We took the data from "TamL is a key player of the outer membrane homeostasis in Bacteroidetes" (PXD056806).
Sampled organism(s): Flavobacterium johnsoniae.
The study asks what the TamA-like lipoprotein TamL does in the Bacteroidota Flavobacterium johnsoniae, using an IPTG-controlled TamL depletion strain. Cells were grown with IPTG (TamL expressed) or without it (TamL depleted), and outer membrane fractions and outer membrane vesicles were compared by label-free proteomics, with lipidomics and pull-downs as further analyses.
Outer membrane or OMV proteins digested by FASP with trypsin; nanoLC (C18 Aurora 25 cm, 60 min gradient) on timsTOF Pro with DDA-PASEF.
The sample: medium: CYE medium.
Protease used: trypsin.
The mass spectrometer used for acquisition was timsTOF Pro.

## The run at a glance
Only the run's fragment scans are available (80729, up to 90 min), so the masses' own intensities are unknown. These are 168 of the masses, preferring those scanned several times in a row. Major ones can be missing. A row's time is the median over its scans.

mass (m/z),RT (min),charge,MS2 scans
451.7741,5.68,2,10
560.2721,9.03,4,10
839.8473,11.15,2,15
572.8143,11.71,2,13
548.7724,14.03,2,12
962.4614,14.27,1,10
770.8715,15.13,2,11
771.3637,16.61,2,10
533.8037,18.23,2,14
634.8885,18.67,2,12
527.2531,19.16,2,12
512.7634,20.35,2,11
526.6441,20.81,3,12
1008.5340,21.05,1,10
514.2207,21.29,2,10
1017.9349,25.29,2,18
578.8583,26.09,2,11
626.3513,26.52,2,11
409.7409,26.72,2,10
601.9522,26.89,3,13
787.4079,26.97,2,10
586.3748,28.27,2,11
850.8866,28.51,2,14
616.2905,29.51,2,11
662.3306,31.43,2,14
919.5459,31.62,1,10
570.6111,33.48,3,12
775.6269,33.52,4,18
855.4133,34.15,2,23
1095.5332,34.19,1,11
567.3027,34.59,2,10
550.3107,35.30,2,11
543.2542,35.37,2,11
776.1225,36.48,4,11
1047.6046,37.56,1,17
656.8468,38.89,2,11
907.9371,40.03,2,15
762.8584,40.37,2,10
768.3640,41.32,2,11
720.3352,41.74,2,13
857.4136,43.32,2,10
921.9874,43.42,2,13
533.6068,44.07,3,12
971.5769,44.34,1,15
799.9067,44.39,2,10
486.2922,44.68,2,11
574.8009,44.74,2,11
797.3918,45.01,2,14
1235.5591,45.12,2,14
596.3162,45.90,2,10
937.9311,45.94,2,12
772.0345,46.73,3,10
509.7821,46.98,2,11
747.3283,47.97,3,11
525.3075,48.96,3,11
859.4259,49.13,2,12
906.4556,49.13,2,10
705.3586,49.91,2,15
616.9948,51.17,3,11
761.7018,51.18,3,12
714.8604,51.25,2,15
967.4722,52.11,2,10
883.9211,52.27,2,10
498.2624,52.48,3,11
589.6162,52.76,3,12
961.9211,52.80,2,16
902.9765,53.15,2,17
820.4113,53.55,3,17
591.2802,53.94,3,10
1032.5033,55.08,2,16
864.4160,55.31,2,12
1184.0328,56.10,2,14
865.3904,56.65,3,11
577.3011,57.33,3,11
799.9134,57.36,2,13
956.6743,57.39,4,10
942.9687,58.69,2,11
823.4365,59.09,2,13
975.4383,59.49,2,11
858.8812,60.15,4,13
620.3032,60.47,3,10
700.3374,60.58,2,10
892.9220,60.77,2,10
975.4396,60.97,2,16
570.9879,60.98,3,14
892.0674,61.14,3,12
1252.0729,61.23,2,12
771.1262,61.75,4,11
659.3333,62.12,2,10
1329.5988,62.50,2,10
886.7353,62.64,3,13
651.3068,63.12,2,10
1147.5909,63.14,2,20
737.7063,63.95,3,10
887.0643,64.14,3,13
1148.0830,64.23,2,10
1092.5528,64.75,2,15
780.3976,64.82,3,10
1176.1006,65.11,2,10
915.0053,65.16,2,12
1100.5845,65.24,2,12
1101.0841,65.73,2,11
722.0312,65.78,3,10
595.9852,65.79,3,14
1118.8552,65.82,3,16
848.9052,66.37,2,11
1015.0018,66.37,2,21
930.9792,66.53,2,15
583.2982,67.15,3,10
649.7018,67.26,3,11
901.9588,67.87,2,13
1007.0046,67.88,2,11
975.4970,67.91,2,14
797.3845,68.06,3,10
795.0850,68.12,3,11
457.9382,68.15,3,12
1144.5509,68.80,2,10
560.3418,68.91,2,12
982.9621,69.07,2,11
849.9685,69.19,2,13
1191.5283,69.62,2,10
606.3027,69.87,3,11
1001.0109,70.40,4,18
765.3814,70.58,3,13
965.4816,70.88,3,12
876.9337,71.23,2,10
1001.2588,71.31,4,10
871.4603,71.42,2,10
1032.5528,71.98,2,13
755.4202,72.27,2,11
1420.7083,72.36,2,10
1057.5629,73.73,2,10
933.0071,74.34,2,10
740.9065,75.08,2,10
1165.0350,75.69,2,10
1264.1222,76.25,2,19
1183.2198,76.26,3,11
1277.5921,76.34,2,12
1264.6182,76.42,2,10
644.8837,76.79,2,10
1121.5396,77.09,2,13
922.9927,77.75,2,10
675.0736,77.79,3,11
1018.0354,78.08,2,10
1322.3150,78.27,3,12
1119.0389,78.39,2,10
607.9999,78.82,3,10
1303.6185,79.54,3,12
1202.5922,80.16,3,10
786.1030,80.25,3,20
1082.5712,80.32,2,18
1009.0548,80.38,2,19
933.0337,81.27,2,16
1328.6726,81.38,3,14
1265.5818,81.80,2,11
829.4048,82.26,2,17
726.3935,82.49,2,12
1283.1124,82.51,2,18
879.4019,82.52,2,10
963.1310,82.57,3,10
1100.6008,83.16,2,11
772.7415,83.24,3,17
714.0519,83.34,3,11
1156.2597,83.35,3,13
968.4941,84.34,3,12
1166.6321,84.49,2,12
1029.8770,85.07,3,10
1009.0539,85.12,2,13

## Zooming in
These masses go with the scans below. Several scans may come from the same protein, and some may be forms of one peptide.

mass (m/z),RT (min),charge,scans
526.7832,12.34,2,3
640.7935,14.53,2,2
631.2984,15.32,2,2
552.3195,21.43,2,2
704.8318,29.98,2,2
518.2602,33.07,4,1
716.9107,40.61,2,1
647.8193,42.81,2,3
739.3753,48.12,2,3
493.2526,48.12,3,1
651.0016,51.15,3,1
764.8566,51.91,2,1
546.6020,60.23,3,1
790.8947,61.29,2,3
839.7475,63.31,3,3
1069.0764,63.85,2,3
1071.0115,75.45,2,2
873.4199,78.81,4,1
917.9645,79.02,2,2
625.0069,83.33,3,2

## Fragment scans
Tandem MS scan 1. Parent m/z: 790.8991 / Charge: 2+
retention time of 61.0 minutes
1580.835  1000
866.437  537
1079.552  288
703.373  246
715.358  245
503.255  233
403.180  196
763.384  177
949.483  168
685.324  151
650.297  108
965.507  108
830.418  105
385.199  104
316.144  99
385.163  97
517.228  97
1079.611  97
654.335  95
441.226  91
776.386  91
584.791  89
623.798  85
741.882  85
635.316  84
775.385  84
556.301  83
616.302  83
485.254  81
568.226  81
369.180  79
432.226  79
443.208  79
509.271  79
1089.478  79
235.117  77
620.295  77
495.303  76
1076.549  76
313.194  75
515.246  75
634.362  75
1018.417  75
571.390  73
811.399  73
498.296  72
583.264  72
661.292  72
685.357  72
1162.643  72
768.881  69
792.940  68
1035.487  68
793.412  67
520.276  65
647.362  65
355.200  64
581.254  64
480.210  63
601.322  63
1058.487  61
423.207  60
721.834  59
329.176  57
What each peak is:
m/z 403.18: b4
m/z 485.25: y4-H2O
m/z 503.26: y4
m/z 616.30: b6
m/z 685.36: y6-H2O
m/z 703.37: y6
m/z 715.36: b7
m/z 866.44: y7
m/z 965.51: y8
m/z 1079.55: y9
ID: SLSDVNVYSIDNVR
P(correct): 0.90
From: TonB-dependent receptor, plug (Fjoh_0118, A5FNS1)
Probably mixed in: YKEVLSVLESATDK, 2+, precursor 791.42. Ions: b4 520.28, y6 650.30, y7 763.38, y9 949.48

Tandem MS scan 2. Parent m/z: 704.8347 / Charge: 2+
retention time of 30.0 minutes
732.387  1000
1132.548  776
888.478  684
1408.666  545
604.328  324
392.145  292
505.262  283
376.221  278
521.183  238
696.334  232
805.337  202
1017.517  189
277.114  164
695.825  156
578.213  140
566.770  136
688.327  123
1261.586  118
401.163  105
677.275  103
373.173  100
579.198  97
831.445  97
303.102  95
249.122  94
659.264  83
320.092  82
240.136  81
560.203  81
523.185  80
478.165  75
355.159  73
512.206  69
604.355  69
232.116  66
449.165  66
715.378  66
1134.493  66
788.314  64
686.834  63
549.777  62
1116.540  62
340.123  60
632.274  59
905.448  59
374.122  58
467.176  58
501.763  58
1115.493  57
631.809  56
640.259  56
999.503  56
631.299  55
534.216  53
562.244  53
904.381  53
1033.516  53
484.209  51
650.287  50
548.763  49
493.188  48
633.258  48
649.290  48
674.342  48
What each peak is:
m/z 249.12: a2
m/z 277.11: b2
m/z 376.22: y4
m/z 392.15: b3
m/z 505.26: y5
m/z 521.18: b4
m/z 560.20: b5-H2O
m/z 566.77: y11²⁺
m/z 578.21: b5
m/z 604.33: y6
m/z 631.30: y12²⁺
m/z 659.26: b6-H2O
m/z 677.28: b6
m/z 695.83: parent-H2O²⁺
m/z 732.39: y7
m/z 788.31: b7-NH3
m/z 805.34: b7
m/z 831.45: y8
m/z 888.48: y9
m/z 999.50: y10-H2O
m/z 1017.52: y10
m/z 1132.55: y11
m/z 1134.49: b10
m/z 1261.59: y12
ID: FEDEGVQVETGAK
P(correct): 0.99
From: Hypothetical lipoprotein (Fjoh_1435, A5FK08)

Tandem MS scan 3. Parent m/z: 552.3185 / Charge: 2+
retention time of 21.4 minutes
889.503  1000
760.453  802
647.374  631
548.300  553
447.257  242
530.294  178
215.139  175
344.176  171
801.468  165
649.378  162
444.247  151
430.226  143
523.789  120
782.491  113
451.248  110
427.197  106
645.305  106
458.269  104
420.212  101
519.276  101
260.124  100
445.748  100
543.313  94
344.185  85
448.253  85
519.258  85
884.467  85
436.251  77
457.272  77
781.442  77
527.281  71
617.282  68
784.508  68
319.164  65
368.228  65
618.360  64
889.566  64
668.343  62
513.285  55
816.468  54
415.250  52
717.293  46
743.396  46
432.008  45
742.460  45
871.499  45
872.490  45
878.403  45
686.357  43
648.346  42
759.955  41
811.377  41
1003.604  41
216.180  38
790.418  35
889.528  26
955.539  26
What each peak is:
m/z 215.14: b2
m/z 319.16: y3
m/z 344.19: b3
m/z 430.23: y4-NH3
m/z 436.25: y8-H2O²⁺
m/z 444.25: VTKD internal
m/z 447.26: y4
m/z 457.27: b4
m/z 530.29: y5-H2O
m/z 543.31: parent-H2O²⁺
m/z 548.30: y5
m/z 647.37: y6
m/z 742.46: y7-H2O
m/z 760.45: y7
m/z 871.50: y8-H2O
m/z 889.50: y8
ID: TLEIVTKDGK
P(correct): 0.99
From: Hypothetical lipoprotein (Fjoh_1435, A5FK08)

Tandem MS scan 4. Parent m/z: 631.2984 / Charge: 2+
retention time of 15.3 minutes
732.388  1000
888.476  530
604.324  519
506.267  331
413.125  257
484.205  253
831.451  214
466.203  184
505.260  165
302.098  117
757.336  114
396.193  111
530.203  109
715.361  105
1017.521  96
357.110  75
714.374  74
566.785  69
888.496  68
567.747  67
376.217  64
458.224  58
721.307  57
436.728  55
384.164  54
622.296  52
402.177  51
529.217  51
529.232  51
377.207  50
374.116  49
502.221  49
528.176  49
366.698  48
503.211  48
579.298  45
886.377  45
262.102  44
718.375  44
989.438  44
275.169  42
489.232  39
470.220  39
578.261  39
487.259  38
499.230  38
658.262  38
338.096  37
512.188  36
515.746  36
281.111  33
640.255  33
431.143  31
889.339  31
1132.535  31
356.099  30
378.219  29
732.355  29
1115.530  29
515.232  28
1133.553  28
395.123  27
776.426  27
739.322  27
Relative to scan 2, this peptide measures about 147.07 Da lighter. Shared peaks include that scan's y4, y5, y6, y7, y8, y9, y10 and y11. Shifted by that mass: that scan's b4 to 374.12 (b3 here), b5 to 431.14 (b4 here), b6 to 530.20 (b5 here), b7 to 658.26 (b6 here).
What each peak is:
m/z 275.17: y3
m/z 302.10: DEG internal
m/z 366.70: y7²⁺
m/z 374.12: b3
m/z 376.22: y4
m/z 413.13: b4-H2O
m/z 431.14: b4
m/z 458.22: QVET internal
m/z 487.26: y5-H2O
m/z 505.26: y5
m/z 530.20: b5
m/z 566.79: y11²⁺
m/z 604.32: y6
m/z 622.30: parent-H2O²⁺
m/z 640.26: b6-H2O
m/z 658.26: b6
m/z 714.37: y7-H2O
m/z 715.36: y7-NH3
m/z 732.39: y7
m/z 739.32: b7-H2O
m/z 757.34: b7
m/z 831.45: y8
m/z 886.38: b8
m/z 888.48: y9
m/z 1017.52: y10
m/z 1115.53: y11-NH3
m/z 1132.54: y11
ID: EDEGVQVETGAK
P(correct): 0.99
From: Hypothetical lipoprotein (Fjoh_1435, A5FK08)

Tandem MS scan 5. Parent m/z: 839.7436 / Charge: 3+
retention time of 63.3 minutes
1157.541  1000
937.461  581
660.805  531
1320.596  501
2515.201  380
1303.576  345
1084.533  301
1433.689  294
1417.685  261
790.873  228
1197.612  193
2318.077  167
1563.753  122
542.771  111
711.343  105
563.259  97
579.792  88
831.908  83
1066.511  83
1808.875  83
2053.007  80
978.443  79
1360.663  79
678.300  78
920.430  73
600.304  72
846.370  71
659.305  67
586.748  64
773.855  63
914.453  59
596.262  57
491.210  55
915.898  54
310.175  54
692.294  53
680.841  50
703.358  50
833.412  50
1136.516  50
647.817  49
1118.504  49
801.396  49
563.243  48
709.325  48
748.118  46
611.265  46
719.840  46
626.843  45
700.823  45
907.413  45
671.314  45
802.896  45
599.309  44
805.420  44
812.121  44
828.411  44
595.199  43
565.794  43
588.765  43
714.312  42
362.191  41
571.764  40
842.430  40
What each peak is:
m/z 310.18: y2
m/z 542.77: y9²⁺
m/z 599.31: y10²⁺
m/z 660.81: b11²⁺
m/z 680.84: y11²⁺
m/z 790.87: b13²⁺
m/z 831.91: b14-NH3²⁺
m/z 914.45: b8
m/z 920.43: y8-NH3
m/z 937.46: y8
m/z 1066.51: y9-H2O
m/z 1084.53: y9
m/z 1157.54: b10
m/z 1197.61: y10
m/z 1303.58: b11-NH3
m/z 1320.60: b11
m/z 1360.66: y11
m/z 1433.69: b12
m/z 1808.88: b15
ID: VTIKDDQNNEYLFVENN[Deamidated]GIYK
P(correct): 0.75
Alternatives: VTIKDDQNNEYLFVEN[Deamidated]NGIYK (prob. 0.15)
From: Hypothetical lipoprotein (Fjoh_1435, A5FK08)

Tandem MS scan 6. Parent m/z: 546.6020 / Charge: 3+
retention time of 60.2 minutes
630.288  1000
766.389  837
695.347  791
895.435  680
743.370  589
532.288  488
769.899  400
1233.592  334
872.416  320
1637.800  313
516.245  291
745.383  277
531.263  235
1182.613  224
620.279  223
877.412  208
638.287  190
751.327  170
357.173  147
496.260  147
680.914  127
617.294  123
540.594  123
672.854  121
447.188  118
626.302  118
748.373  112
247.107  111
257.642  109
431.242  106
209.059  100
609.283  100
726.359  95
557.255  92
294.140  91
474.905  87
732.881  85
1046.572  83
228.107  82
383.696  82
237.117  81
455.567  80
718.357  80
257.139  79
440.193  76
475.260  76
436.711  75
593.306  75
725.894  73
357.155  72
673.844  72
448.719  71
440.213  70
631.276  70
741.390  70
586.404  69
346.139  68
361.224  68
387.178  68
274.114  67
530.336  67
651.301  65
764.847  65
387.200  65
What each peak is:
m/z 257.64: y4-H2O²⁺
m/z 274.11: b2-H2O
m/z 346.14: E[Dehydrated]AY internal
m/z 383.70: y6²⁺
m/z 387.20: b3-H2O
m/z 431.24: y3
m/z 447.19: E[Dehydrated]AYT internal
m/z 516.25: b4-H2O
m/z 532.29: y4
m/z 540.59: parent-H2O³⁺
m/z 617.29: y10²⁺
m/z 630.29: b5-H2O
m/z 631.28: b5-NH3
m/z 673.84: y11²⁺
m/z 695.35: y5
m/z 743.37: b6-H2O
m/z 748.37: y6-H2O
m/z 766.39: y6
m/z 872.42: b7
m/z 877.41: y7
m/z 1233.59: y10
m/z 1637.80: parent
ID: QYIENLE[Dehydrated]AYTFHK
P(correct): 0.40
Alternatives: QYIE[Dehydrated]NLEAYTFHK (prob. 0.30)
From: Hypothetical lipoprotein (Fjoh_1435, A5FK08), if the peptide is right

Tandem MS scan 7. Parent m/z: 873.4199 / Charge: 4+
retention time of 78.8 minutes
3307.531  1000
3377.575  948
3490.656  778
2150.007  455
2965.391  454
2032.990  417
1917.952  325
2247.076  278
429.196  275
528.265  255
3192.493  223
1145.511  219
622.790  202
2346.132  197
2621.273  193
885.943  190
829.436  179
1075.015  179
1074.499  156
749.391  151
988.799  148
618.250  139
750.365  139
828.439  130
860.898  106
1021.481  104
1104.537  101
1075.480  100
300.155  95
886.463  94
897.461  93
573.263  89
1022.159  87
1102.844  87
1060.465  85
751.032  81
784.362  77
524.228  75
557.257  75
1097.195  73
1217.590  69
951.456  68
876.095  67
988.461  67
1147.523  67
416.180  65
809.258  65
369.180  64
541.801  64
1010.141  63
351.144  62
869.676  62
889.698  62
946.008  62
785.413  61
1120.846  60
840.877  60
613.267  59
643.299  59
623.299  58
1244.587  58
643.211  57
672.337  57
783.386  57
What each peak is:
m/z 300.16: b3
m/z 429.20: b4
m/z 528.27: b5
m/z 541.80: y9²⁺
m/z 573.26: b10²⁺
m/z 622.79: b11²⁺
m/z 643.30: b6
m/z 672.34: b12²⁺
m/z 749.39: y13²⁺
m/z 828.44: y15²⁺
m/z 860.90: b15²⁺
m/z 885.94: y16²⁺
m/z 988.46: y26³⁺
m/z 988.80: y26³⁺ 13C
m/z 1021.48: y27³⁺
m/z 1074.50: y19²⁺
m/z 1102.84: y29³⁺
m/z 1145.51: b10
m/z 1244.59: b11
m/z 1917.95: y17
m/z 2032.99: y18
m/z 2247.08: y20
m/z 2346.13: y21
m/z 3377.58: y30
m/z 3490.66: parent
ID: IADEVDC[Carbamidomethyl]DKVVVDDFDSALNSTQHLINLGC[Carbamidomethyl]K
P(correct): 0.99
From: Transcriptional regulator, LacI family (Fjoh_1615, A5FJH4)

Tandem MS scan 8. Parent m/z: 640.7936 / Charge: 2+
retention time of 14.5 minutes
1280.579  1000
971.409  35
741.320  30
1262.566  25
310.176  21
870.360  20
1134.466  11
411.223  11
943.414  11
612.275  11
What each peak is:
m/z 310.18: y2
m/z 411.22: y3
m/z 612.28: b4
m/z 741.32: b5
m/z 870.36: b6
m/z 943.41: y7-H2O
m/z 971.41: b7
m/z 1134.47: b8
m/z 1280.58: parent
ID: RYEYEETYK
P(correct): 0.90
From: Hypothetical lipoprotein (Fjoh_1435, A5FK08)

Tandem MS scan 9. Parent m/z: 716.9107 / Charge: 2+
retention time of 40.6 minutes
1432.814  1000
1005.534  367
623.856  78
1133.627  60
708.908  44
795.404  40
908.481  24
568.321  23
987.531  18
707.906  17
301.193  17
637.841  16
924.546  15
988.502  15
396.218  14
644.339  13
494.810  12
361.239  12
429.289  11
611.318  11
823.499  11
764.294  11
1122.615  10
What each peak is:
m/z 623.86: y11²⁺
m/z 644.34: PIGQTF internal
m/z 707.91: parent-H2O²⁺
m/z 795.40: y7
m/z 823.50: b8
m/z 908.48: y8
m/z 924.55: b9
m/z 987.53: y9-H2O
m/z 988.50: y9-NH3
m/z 1005.53: y9
m/z 1133.63: y10
m/z 1432.81: parent
ID: SVLKPIGQTFTNK
P(correct): 0.99
From: Enoyl-[acyl-carrier-protein] reductase [NADH] (fabV, A5FE91)

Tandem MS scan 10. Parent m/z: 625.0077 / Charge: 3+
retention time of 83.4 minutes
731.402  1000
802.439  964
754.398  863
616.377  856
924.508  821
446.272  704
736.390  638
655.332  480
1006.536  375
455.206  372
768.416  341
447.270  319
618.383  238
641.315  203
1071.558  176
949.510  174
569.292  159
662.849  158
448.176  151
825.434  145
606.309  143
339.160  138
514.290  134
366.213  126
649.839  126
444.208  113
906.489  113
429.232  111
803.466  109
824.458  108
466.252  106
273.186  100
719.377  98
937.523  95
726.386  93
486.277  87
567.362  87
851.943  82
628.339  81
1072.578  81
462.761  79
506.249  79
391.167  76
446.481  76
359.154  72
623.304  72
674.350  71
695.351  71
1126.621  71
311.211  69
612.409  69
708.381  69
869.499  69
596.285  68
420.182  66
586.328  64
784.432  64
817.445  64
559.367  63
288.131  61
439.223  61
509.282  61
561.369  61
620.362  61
What each peak is:
m/z 429.23: DISI internal
m/z 446.27: y4
m/z 466.25: y9-H2O²⁺
m/z 616.38: y6
m/z 623.30: b6-H2O
m/z 641.32: b6
m/z 655.33: PEDISI internal
m/z 731.40: y7
m/z 736.39: b7-H2O
m/z 754.40: b7
m/z 784.43: y8-H2O
m/z 802.44: y8
m/z 906.49: b9-H2O
m/z 924.51: b9
m/z 949.51: y9
m/z 1006.54: y10
m/z 1071.56: b10
ID: VPEDISIIGFADGILASR
P(correct): 0.90
From: Transcriptional regulator, LacI family (Fjoh_1615, A5FJH4)

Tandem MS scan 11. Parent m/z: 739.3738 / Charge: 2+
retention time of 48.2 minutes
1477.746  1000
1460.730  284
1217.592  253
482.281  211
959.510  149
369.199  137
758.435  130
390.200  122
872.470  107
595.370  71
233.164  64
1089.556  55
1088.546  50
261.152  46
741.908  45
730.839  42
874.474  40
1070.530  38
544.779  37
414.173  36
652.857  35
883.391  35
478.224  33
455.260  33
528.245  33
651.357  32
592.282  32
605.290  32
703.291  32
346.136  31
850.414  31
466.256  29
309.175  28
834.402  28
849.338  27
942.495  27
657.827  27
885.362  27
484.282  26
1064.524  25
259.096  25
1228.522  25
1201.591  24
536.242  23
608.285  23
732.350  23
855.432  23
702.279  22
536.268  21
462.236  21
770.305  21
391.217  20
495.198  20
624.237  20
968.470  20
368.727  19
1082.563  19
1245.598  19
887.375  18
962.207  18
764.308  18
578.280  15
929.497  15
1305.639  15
What each peak is:
m/z 233.16: a2
m/z 369.20: y3
m/z 390.20: b3
m/z 482.28: y4
m/z 536.27: y9-NH3²⁺
m/z 544.78: y9²⁺
m/z 595.37: y5
m/z 703.29: b6-NH3
m/z 758.44: y6
m/z 855.43: y7-NH3
m/z 872.47: y7
m/z 883.39: b7
m/z 942.50: y8-NH3
m/z 959.51: y8
m/z 1070.53: y9-H2O
m/z 1088.55: y9
m/z 1089.56: y9 13C
m/z 1217.59: y10
m/z 1477.75: parent
ID: FIEESNYIIGHR
P(correct): 0.99
From: Hypothetical lipoprotein (Fjoh_1435, A5FK08)

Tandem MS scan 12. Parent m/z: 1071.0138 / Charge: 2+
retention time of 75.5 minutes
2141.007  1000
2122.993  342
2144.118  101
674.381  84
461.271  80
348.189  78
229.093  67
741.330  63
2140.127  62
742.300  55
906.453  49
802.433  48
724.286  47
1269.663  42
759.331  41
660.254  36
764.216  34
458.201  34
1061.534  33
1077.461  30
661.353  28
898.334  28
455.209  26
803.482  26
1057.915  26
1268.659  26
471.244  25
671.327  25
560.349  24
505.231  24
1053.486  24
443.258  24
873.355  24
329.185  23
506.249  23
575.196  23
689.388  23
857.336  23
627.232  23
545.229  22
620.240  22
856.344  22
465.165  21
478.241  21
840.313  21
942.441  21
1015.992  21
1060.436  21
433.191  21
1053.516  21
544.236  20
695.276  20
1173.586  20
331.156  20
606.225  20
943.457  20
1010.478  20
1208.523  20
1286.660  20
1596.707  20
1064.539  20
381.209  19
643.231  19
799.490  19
What each peak is:
m/z 229.09: b2
m/z 331.16: y3-NH3
m/z 348.19: y3
m/z 443.26: y4-H2O
m/z 458.20: b4
m/z 461.27: y4
m/z 505.23: FDIE internal
m/z 545.23: b5
m/z 560.35: y5
m/z 643.23: b6-NH3
m/z 660.25: b6
m/z 689.39: y6
m/z 741.33: b7-H2O
m/z 742.30: b7-NH3
m/z 759.33: b7
m/z 856.34: b8-NH3
m/z 873.36: b8
m/z 906.45: y16²⁺
m/z 1060.44: b10-NH3
m/z 1077.46: b10
m/z 1268.66: y11
m/z 2141.01: parent
ID: NNTQSDVNGFFDIEVISNK
P(correct): 0.99
From: TonB-dependent receptor, plug (Fjoh_0118, A5FNS1)

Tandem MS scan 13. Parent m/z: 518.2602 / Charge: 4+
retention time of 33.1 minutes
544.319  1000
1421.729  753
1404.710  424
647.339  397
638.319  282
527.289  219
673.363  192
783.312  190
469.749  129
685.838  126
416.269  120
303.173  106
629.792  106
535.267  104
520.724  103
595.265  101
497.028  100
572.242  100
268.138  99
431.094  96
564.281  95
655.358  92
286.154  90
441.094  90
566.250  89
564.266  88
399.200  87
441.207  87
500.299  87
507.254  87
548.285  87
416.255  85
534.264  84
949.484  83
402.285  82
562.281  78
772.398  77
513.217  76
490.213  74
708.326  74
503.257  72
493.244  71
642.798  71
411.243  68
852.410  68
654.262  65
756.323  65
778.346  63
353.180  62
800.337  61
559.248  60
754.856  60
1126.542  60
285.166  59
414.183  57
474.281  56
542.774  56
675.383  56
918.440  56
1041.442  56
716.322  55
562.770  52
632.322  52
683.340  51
What each peak is:
m/z 285.17: y2-H2O
m/z 286.15: y2-NH3
m/z 303.17: y2
m/z 416.26: y3
m/z 469.75: b8²⁺
m/z 493.24: y8-H2O²⁺
m/z 527.29: y4-NH3
m/z 534.26: b9²⁺
m/z 544.32: y4
m/z 562.77: b10²⁺
m/z 642.80: b11²⁺
m/z 655.36: y5-H2O
m/z 673.36: y5
m/z 683.34: y11-NH3²⁺
m/z 754.86: b13-H2O²⁺
ID: IMKEEGIHEGC[Carbamidomethyl]IEQIQR
P(correct): 0.99
From: Enoyl-[acyl-carrier-protein] reductase [NADH] (fabV, A5FE91)

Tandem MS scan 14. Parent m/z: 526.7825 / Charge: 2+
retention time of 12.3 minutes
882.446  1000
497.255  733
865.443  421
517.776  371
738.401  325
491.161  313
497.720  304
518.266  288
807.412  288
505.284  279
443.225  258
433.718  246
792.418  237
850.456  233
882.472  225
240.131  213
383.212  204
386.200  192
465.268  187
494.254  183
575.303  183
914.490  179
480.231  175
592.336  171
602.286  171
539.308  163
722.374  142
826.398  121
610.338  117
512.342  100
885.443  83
What each peak is:
m/z 383.21: y3
m/z 386.20: IGSQ internal
m/z 443.23: b5
m/z 480.23: y4-NH3
m/z 497.26: y4
m/z 517.78: parent-H2O²⁺
m/z 518.27: parent-NH3²⁺
m/z 610.34: y5
m/z 738.40: y6
m/z 807.41: b8
m/z 882.45: y8
ID: GIGSQLNHAR
P(correct): 0.99
From: TonB-dependent receptor, plug (Fjoh_0118, A5FNS1)

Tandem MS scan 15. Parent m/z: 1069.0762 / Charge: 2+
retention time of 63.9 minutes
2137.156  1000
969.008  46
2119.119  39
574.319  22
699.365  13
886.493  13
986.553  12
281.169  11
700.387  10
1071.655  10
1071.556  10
What each peak is:
m/z 574.32: y6
m/z 700.39: b7
m/z 886.49: b9
m/z 986.55: y10
m/z 2137.16: parent
ID: LSPSLTTVSQHGIEIGEVAAK
P(correct): 0.90
From: Transcriptional regulator, LacI family (Fjoh_1615, A5FJH4)

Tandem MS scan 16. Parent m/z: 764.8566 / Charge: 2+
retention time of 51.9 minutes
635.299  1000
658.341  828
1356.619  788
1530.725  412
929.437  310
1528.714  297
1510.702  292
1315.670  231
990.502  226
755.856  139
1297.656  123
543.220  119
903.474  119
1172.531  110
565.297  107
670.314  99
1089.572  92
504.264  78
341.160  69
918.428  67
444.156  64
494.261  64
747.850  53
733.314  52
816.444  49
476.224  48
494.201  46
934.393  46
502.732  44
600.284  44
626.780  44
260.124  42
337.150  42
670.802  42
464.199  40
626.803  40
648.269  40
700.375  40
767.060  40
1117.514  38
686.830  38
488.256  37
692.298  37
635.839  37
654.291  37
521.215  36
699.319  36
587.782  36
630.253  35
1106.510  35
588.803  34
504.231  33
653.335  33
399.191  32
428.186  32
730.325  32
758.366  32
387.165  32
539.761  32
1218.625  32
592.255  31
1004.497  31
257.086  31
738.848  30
What each peak is:
m/z 260.12: b3
m/z 341.16: PGW internal
m/z 494.26: y4
m/z 521.22: GWYN internal
m/z 565.30: y5
m/z 600.28: b6
m/z 626.78: y11-NH3²⁺
m/z 635.30: y11²⁺
m/z 755.86: parent-H2O²⁺
m/z 929.44: y8
m/z 1172.53: y10
m/z 1356.62: y12
m/z 1528.71: parent
ID: TASPGWYNSAAFEK
P(correct): 0.99
From: Enoyl-[acyl-carrier-protein] reductase [NADH] (fabV, A5FE91)

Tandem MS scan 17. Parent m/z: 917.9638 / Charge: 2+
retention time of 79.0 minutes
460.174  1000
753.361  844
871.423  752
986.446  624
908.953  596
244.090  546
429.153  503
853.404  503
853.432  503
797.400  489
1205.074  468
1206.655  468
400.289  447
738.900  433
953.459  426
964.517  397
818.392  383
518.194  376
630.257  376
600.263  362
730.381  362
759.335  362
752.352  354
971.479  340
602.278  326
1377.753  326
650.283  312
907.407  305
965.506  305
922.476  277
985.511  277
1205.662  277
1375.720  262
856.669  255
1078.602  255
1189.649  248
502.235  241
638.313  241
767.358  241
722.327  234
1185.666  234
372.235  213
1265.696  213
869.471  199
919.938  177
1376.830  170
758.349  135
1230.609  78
What each peak is:
m/z 460.17: b4
m/z 638.31: y6
m/z 730.38: y14-NH3²⁺
m/z 738.90: y14²⁺
m/z 752.35: y7
m/z 758.35: b7
m/z 853.40: b8-H2O
m/z 871.42: b8
m/z 908.95: parent-H2O²⁺
m/z 964.52: y9
m/z 1205.66: y11
ID: DNETGIQIIVNSFDAAK
P(correct): 0.90
From: Hypothetical lipoprotein (Fjoh_1435, A5FK08)

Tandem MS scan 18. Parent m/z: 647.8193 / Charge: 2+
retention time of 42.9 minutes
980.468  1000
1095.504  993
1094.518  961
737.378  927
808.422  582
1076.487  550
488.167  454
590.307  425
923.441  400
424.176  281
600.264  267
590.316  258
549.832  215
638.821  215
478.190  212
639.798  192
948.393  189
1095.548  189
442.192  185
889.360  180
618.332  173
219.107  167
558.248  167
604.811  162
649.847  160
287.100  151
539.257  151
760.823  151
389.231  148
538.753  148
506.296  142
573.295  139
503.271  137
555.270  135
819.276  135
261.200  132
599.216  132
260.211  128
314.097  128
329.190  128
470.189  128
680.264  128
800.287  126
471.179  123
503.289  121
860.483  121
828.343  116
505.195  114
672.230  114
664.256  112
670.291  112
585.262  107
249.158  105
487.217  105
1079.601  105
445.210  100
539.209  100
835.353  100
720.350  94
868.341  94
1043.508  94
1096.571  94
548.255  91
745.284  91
What each peak is:
m/z 287.10: NGD internal
m/z 470.19: b5-NH3
m/z 487.22: b5
m/z 503.29: y4
m/z 538.75: y10-H2O²⁺
m/z 539.26: y10-NH3²⁺
m/z 558.25: b6
m/z 573.30: y5-NH3
m/z 590.32: y5
m/z 638.82: parent-H2O²⁺
m/z 720.35: y6-NH3
m/z 737.38: y6
m/z 808.42: y7
m/z 889.36: b9-NH3
m/z 923.44: y8
m/z 980.47: y9
m/z 1076.49: y10-H2O
m/z 1094.52: y10
ID: SINGDAFSNEIK
P(correct): 0.99
From: Enoyl-[acyl-carrier-protein] reductase [NADH] (fabV, A5FE91)

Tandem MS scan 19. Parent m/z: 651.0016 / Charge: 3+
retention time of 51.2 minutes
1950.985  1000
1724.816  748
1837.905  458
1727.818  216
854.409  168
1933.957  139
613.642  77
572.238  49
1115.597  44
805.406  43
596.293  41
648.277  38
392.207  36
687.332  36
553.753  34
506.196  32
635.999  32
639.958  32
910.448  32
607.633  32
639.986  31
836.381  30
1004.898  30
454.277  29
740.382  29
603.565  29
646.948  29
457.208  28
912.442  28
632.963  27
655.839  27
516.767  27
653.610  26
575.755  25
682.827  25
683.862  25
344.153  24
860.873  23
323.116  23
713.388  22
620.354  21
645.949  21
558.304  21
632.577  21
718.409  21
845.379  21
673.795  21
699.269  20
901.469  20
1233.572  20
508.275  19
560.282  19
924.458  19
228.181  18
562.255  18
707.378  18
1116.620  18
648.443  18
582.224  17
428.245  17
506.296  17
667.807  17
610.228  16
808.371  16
What each peak is:
m/z 392.21: y4
m/z 516.77: b9²⁺
m/z 558.30: y11²⁺
m/z 560.28: b10²⁺
m/z 683.86: y13²⁺
m/z 718.41: y7
m/z 805.41: y15²⁺
m/z 836.38: b7
m/z 854.41: y16-NH3²⁺
m/z 901.47: y9-H2O
m/z 910.45: y17-H2O²⁺
m/z 1115.60: y11
m/z 1233.57: b11
m/z 1724.82: y16
m/z 1837.91: y17
m/z 1950.99: parent
ID: ILDNENHPVSNVNITSGK
P(correct): 0.99
From: TonB-dependent receptor, plug (Fjoh_0118, A5FNS1)

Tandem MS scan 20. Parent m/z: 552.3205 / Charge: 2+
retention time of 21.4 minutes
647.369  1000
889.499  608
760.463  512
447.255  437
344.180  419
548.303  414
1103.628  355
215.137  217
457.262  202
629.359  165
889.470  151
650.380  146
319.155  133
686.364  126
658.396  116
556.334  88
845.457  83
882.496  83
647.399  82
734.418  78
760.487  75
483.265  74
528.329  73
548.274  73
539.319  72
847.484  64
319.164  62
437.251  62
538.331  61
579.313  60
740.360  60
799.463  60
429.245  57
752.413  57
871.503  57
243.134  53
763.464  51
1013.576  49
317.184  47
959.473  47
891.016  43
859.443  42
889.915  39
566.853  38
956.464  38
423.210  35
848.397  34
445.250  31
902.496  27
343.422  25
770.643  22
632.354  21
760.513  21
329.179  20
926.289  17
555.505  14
Same precursor as scan 3 and at about the same time. Recurring here: that scan's b3, b4, y3, y4, y5, y6, y7 and y8.
What each peak is:
m/z 215.14: b2
m/z 243.13: LE internal
m/z 319.16: y3
m/z 344.18: b3
m/z 429.25: y4-H2O
m/z 445.25: y8²⁺
m/z 447.26: y4
m/z 457.26: b4
m/z 538.33: b5-H2O
m/z 548.30: y5
m/z 556.33: b5
m/z 629.36: y6-H2O
m/z 647.37: y6
m/z 760.46: y7
m/z 871.50: y8-H2O
m/z 882.50: b8-H2O
m/z 889.50: y8
m/z 1103.63: parent
ID: TLEIVTKDGK
P(correct): 0.99
From: Hypothetical lipoprotein (Fjoh_1435, A5FK08)

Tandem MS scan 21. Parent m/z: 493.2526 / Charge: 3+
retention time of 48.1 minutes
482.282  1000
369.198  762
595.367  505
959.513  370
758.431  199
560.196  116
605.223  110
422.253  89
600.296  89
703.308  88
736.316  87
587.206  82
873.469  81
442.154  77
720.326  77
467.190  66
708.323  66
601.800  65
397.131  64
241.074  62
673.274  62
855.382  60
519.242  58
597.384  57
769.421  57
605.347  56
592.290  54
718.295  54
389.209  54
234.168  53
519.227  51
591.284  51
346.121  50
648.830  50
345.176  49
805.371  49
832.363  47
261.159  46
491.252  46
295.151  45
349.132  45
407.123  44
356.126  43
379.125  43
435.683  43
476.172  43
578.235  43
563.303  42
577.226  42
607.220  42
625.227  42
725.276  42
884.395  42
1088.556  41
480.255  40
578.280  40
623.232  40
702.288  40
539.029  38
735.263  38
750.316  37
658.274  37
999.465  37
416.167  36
The same neutral mass as scan 11, at another charge and at about the same time. Shared peaks include that scan's y3, y4, y5, y6, y8 and y9.
What each peak is:
m/z 261.16: b2
m/z 295.15: y2-NH3
m/z 369.20: y3
m/z 480.26: y8²⁺
m/z 482.28: y4
m/z 491.25: a4
m/z 519.24: b4
m/z 595.37: y5
m/z 600.30: y10-H2O²⁺
m/z 720.33: b6
m/z 758.43: y6
m/z 959.51: y8
m/z 1088.56: y9
ID: FIEESNYIIGHR
P(correct): 0.99
From: Hypothetical lipoprotein (Fjoh_1435, A5FK08)

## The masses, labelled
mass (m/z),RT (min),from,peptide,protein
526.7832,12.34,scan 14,GIGSQLNHAR,"TonB-dependent receptor, plug (A5FNS1)"
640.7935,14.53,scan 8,RYEYEETYK,Hypothetical lipoprotein (A5FK08)
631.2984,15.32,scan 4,EDEGVQVETGAK,Hypothetical lipoprotein (A5FK08)
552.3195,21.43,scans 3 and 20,TLEIVTKDGK,Hypothetical lipoprotein (A5FK08)
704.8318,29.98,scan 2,FEDEGVQVETGAK,Hypothetical lipoprotein (A5FK08)
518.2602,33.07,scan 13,IMKEEGIHEGC[Carbamidomethyl]IEQIQR,fabV
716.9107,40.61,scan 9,SVLKPIGQTFTNK,fabV
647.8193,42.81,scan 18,SINGDAFSNEIK,fabV
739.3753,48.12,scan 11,FIEESNYIIGHR,Hypothetical lipoprotein (A5FK08)
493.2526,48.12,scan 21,FIEESNYIIGHR,Hypothetical lipoprotein (A5FK08)
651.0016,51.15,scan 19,ILDNENHPVSNVNITSGK,"TonB-dependent receptor, plug (A5FNS1)"
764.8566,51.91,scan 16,TASPGWYNSAAFEK,fabV
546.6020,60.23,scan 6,QYIENLE[Dehydrated]AYTFHK (only a guess),"Hypothetical lipoprotein (A5FK08), if the peptide is right"
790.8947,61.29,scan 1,SLSDVNVYSIDNVR,"TonB-dependent receptor, plug (A5FNS1)"
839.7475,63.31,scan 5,VTIKDDQNNEYLFVENN[Deamidated]GIYK (site uncertain),Hypothetical lipoprotein (A5FK08)
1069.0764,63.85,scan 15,LSPSLTTVSQHGIEIGEVAAK,"Transcriptional regulator, LacI family (A5FJH4)"
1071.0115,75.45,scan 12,NNTQSDVNGFFDIEVISNK,"TonB-dependent receptor, plug (A5FNS1)"
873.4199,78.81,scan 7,IADEVDC[Carbamidomethyl]DKVVVDDFDSALNSTQHLINLGC[Carbamidomethyl]K,"Transcriptional regulator, LacI family (A5FJH4)"
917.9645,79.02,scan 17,DNETGIQIIVNSFDAAK,Hypothetical lipoprotein (A5FK08)
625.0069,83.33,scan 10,VPEDISIIGFADGILASR,"Transcriptional regulator, LacI family (A5FJH4)"

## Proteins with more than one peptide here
- Scans 1, 12, 14 and 19: 4 peptides of TonB-dependent receptor, plug (Fjoh_0118, A5FNS1). These scans cover residues 30-66, 405-414 and 624-637 of its 821 residues.
- Scans 2, 3, 4, 5, 8, 11, 17, 20 and 21: 7 peptides of Hypothetical lipoprotein (Fjoh_1435, A5FK08). These scans cover residues 60-93, 107-116, 143-159, 165-173 and 232-243 of its 391 residues. Scan 6 may belong here too.
- Scans 7, 10 and 15: 3 peptides of Transcriptional regulator, LacI family (Fjoh_1615, A5FJH4). These scans cover residues 155-185, 268-285 and 287-307 of its 341 residues.
- Scans 9, 13, 16 and 18: 4 peptides of Enoyl-[acyl-carrier-protein] reductase [NADH] (fabV, A5FE91). These scans cover residues 82-95, 106-117, 154-166 and 293-309 of its 396 residues.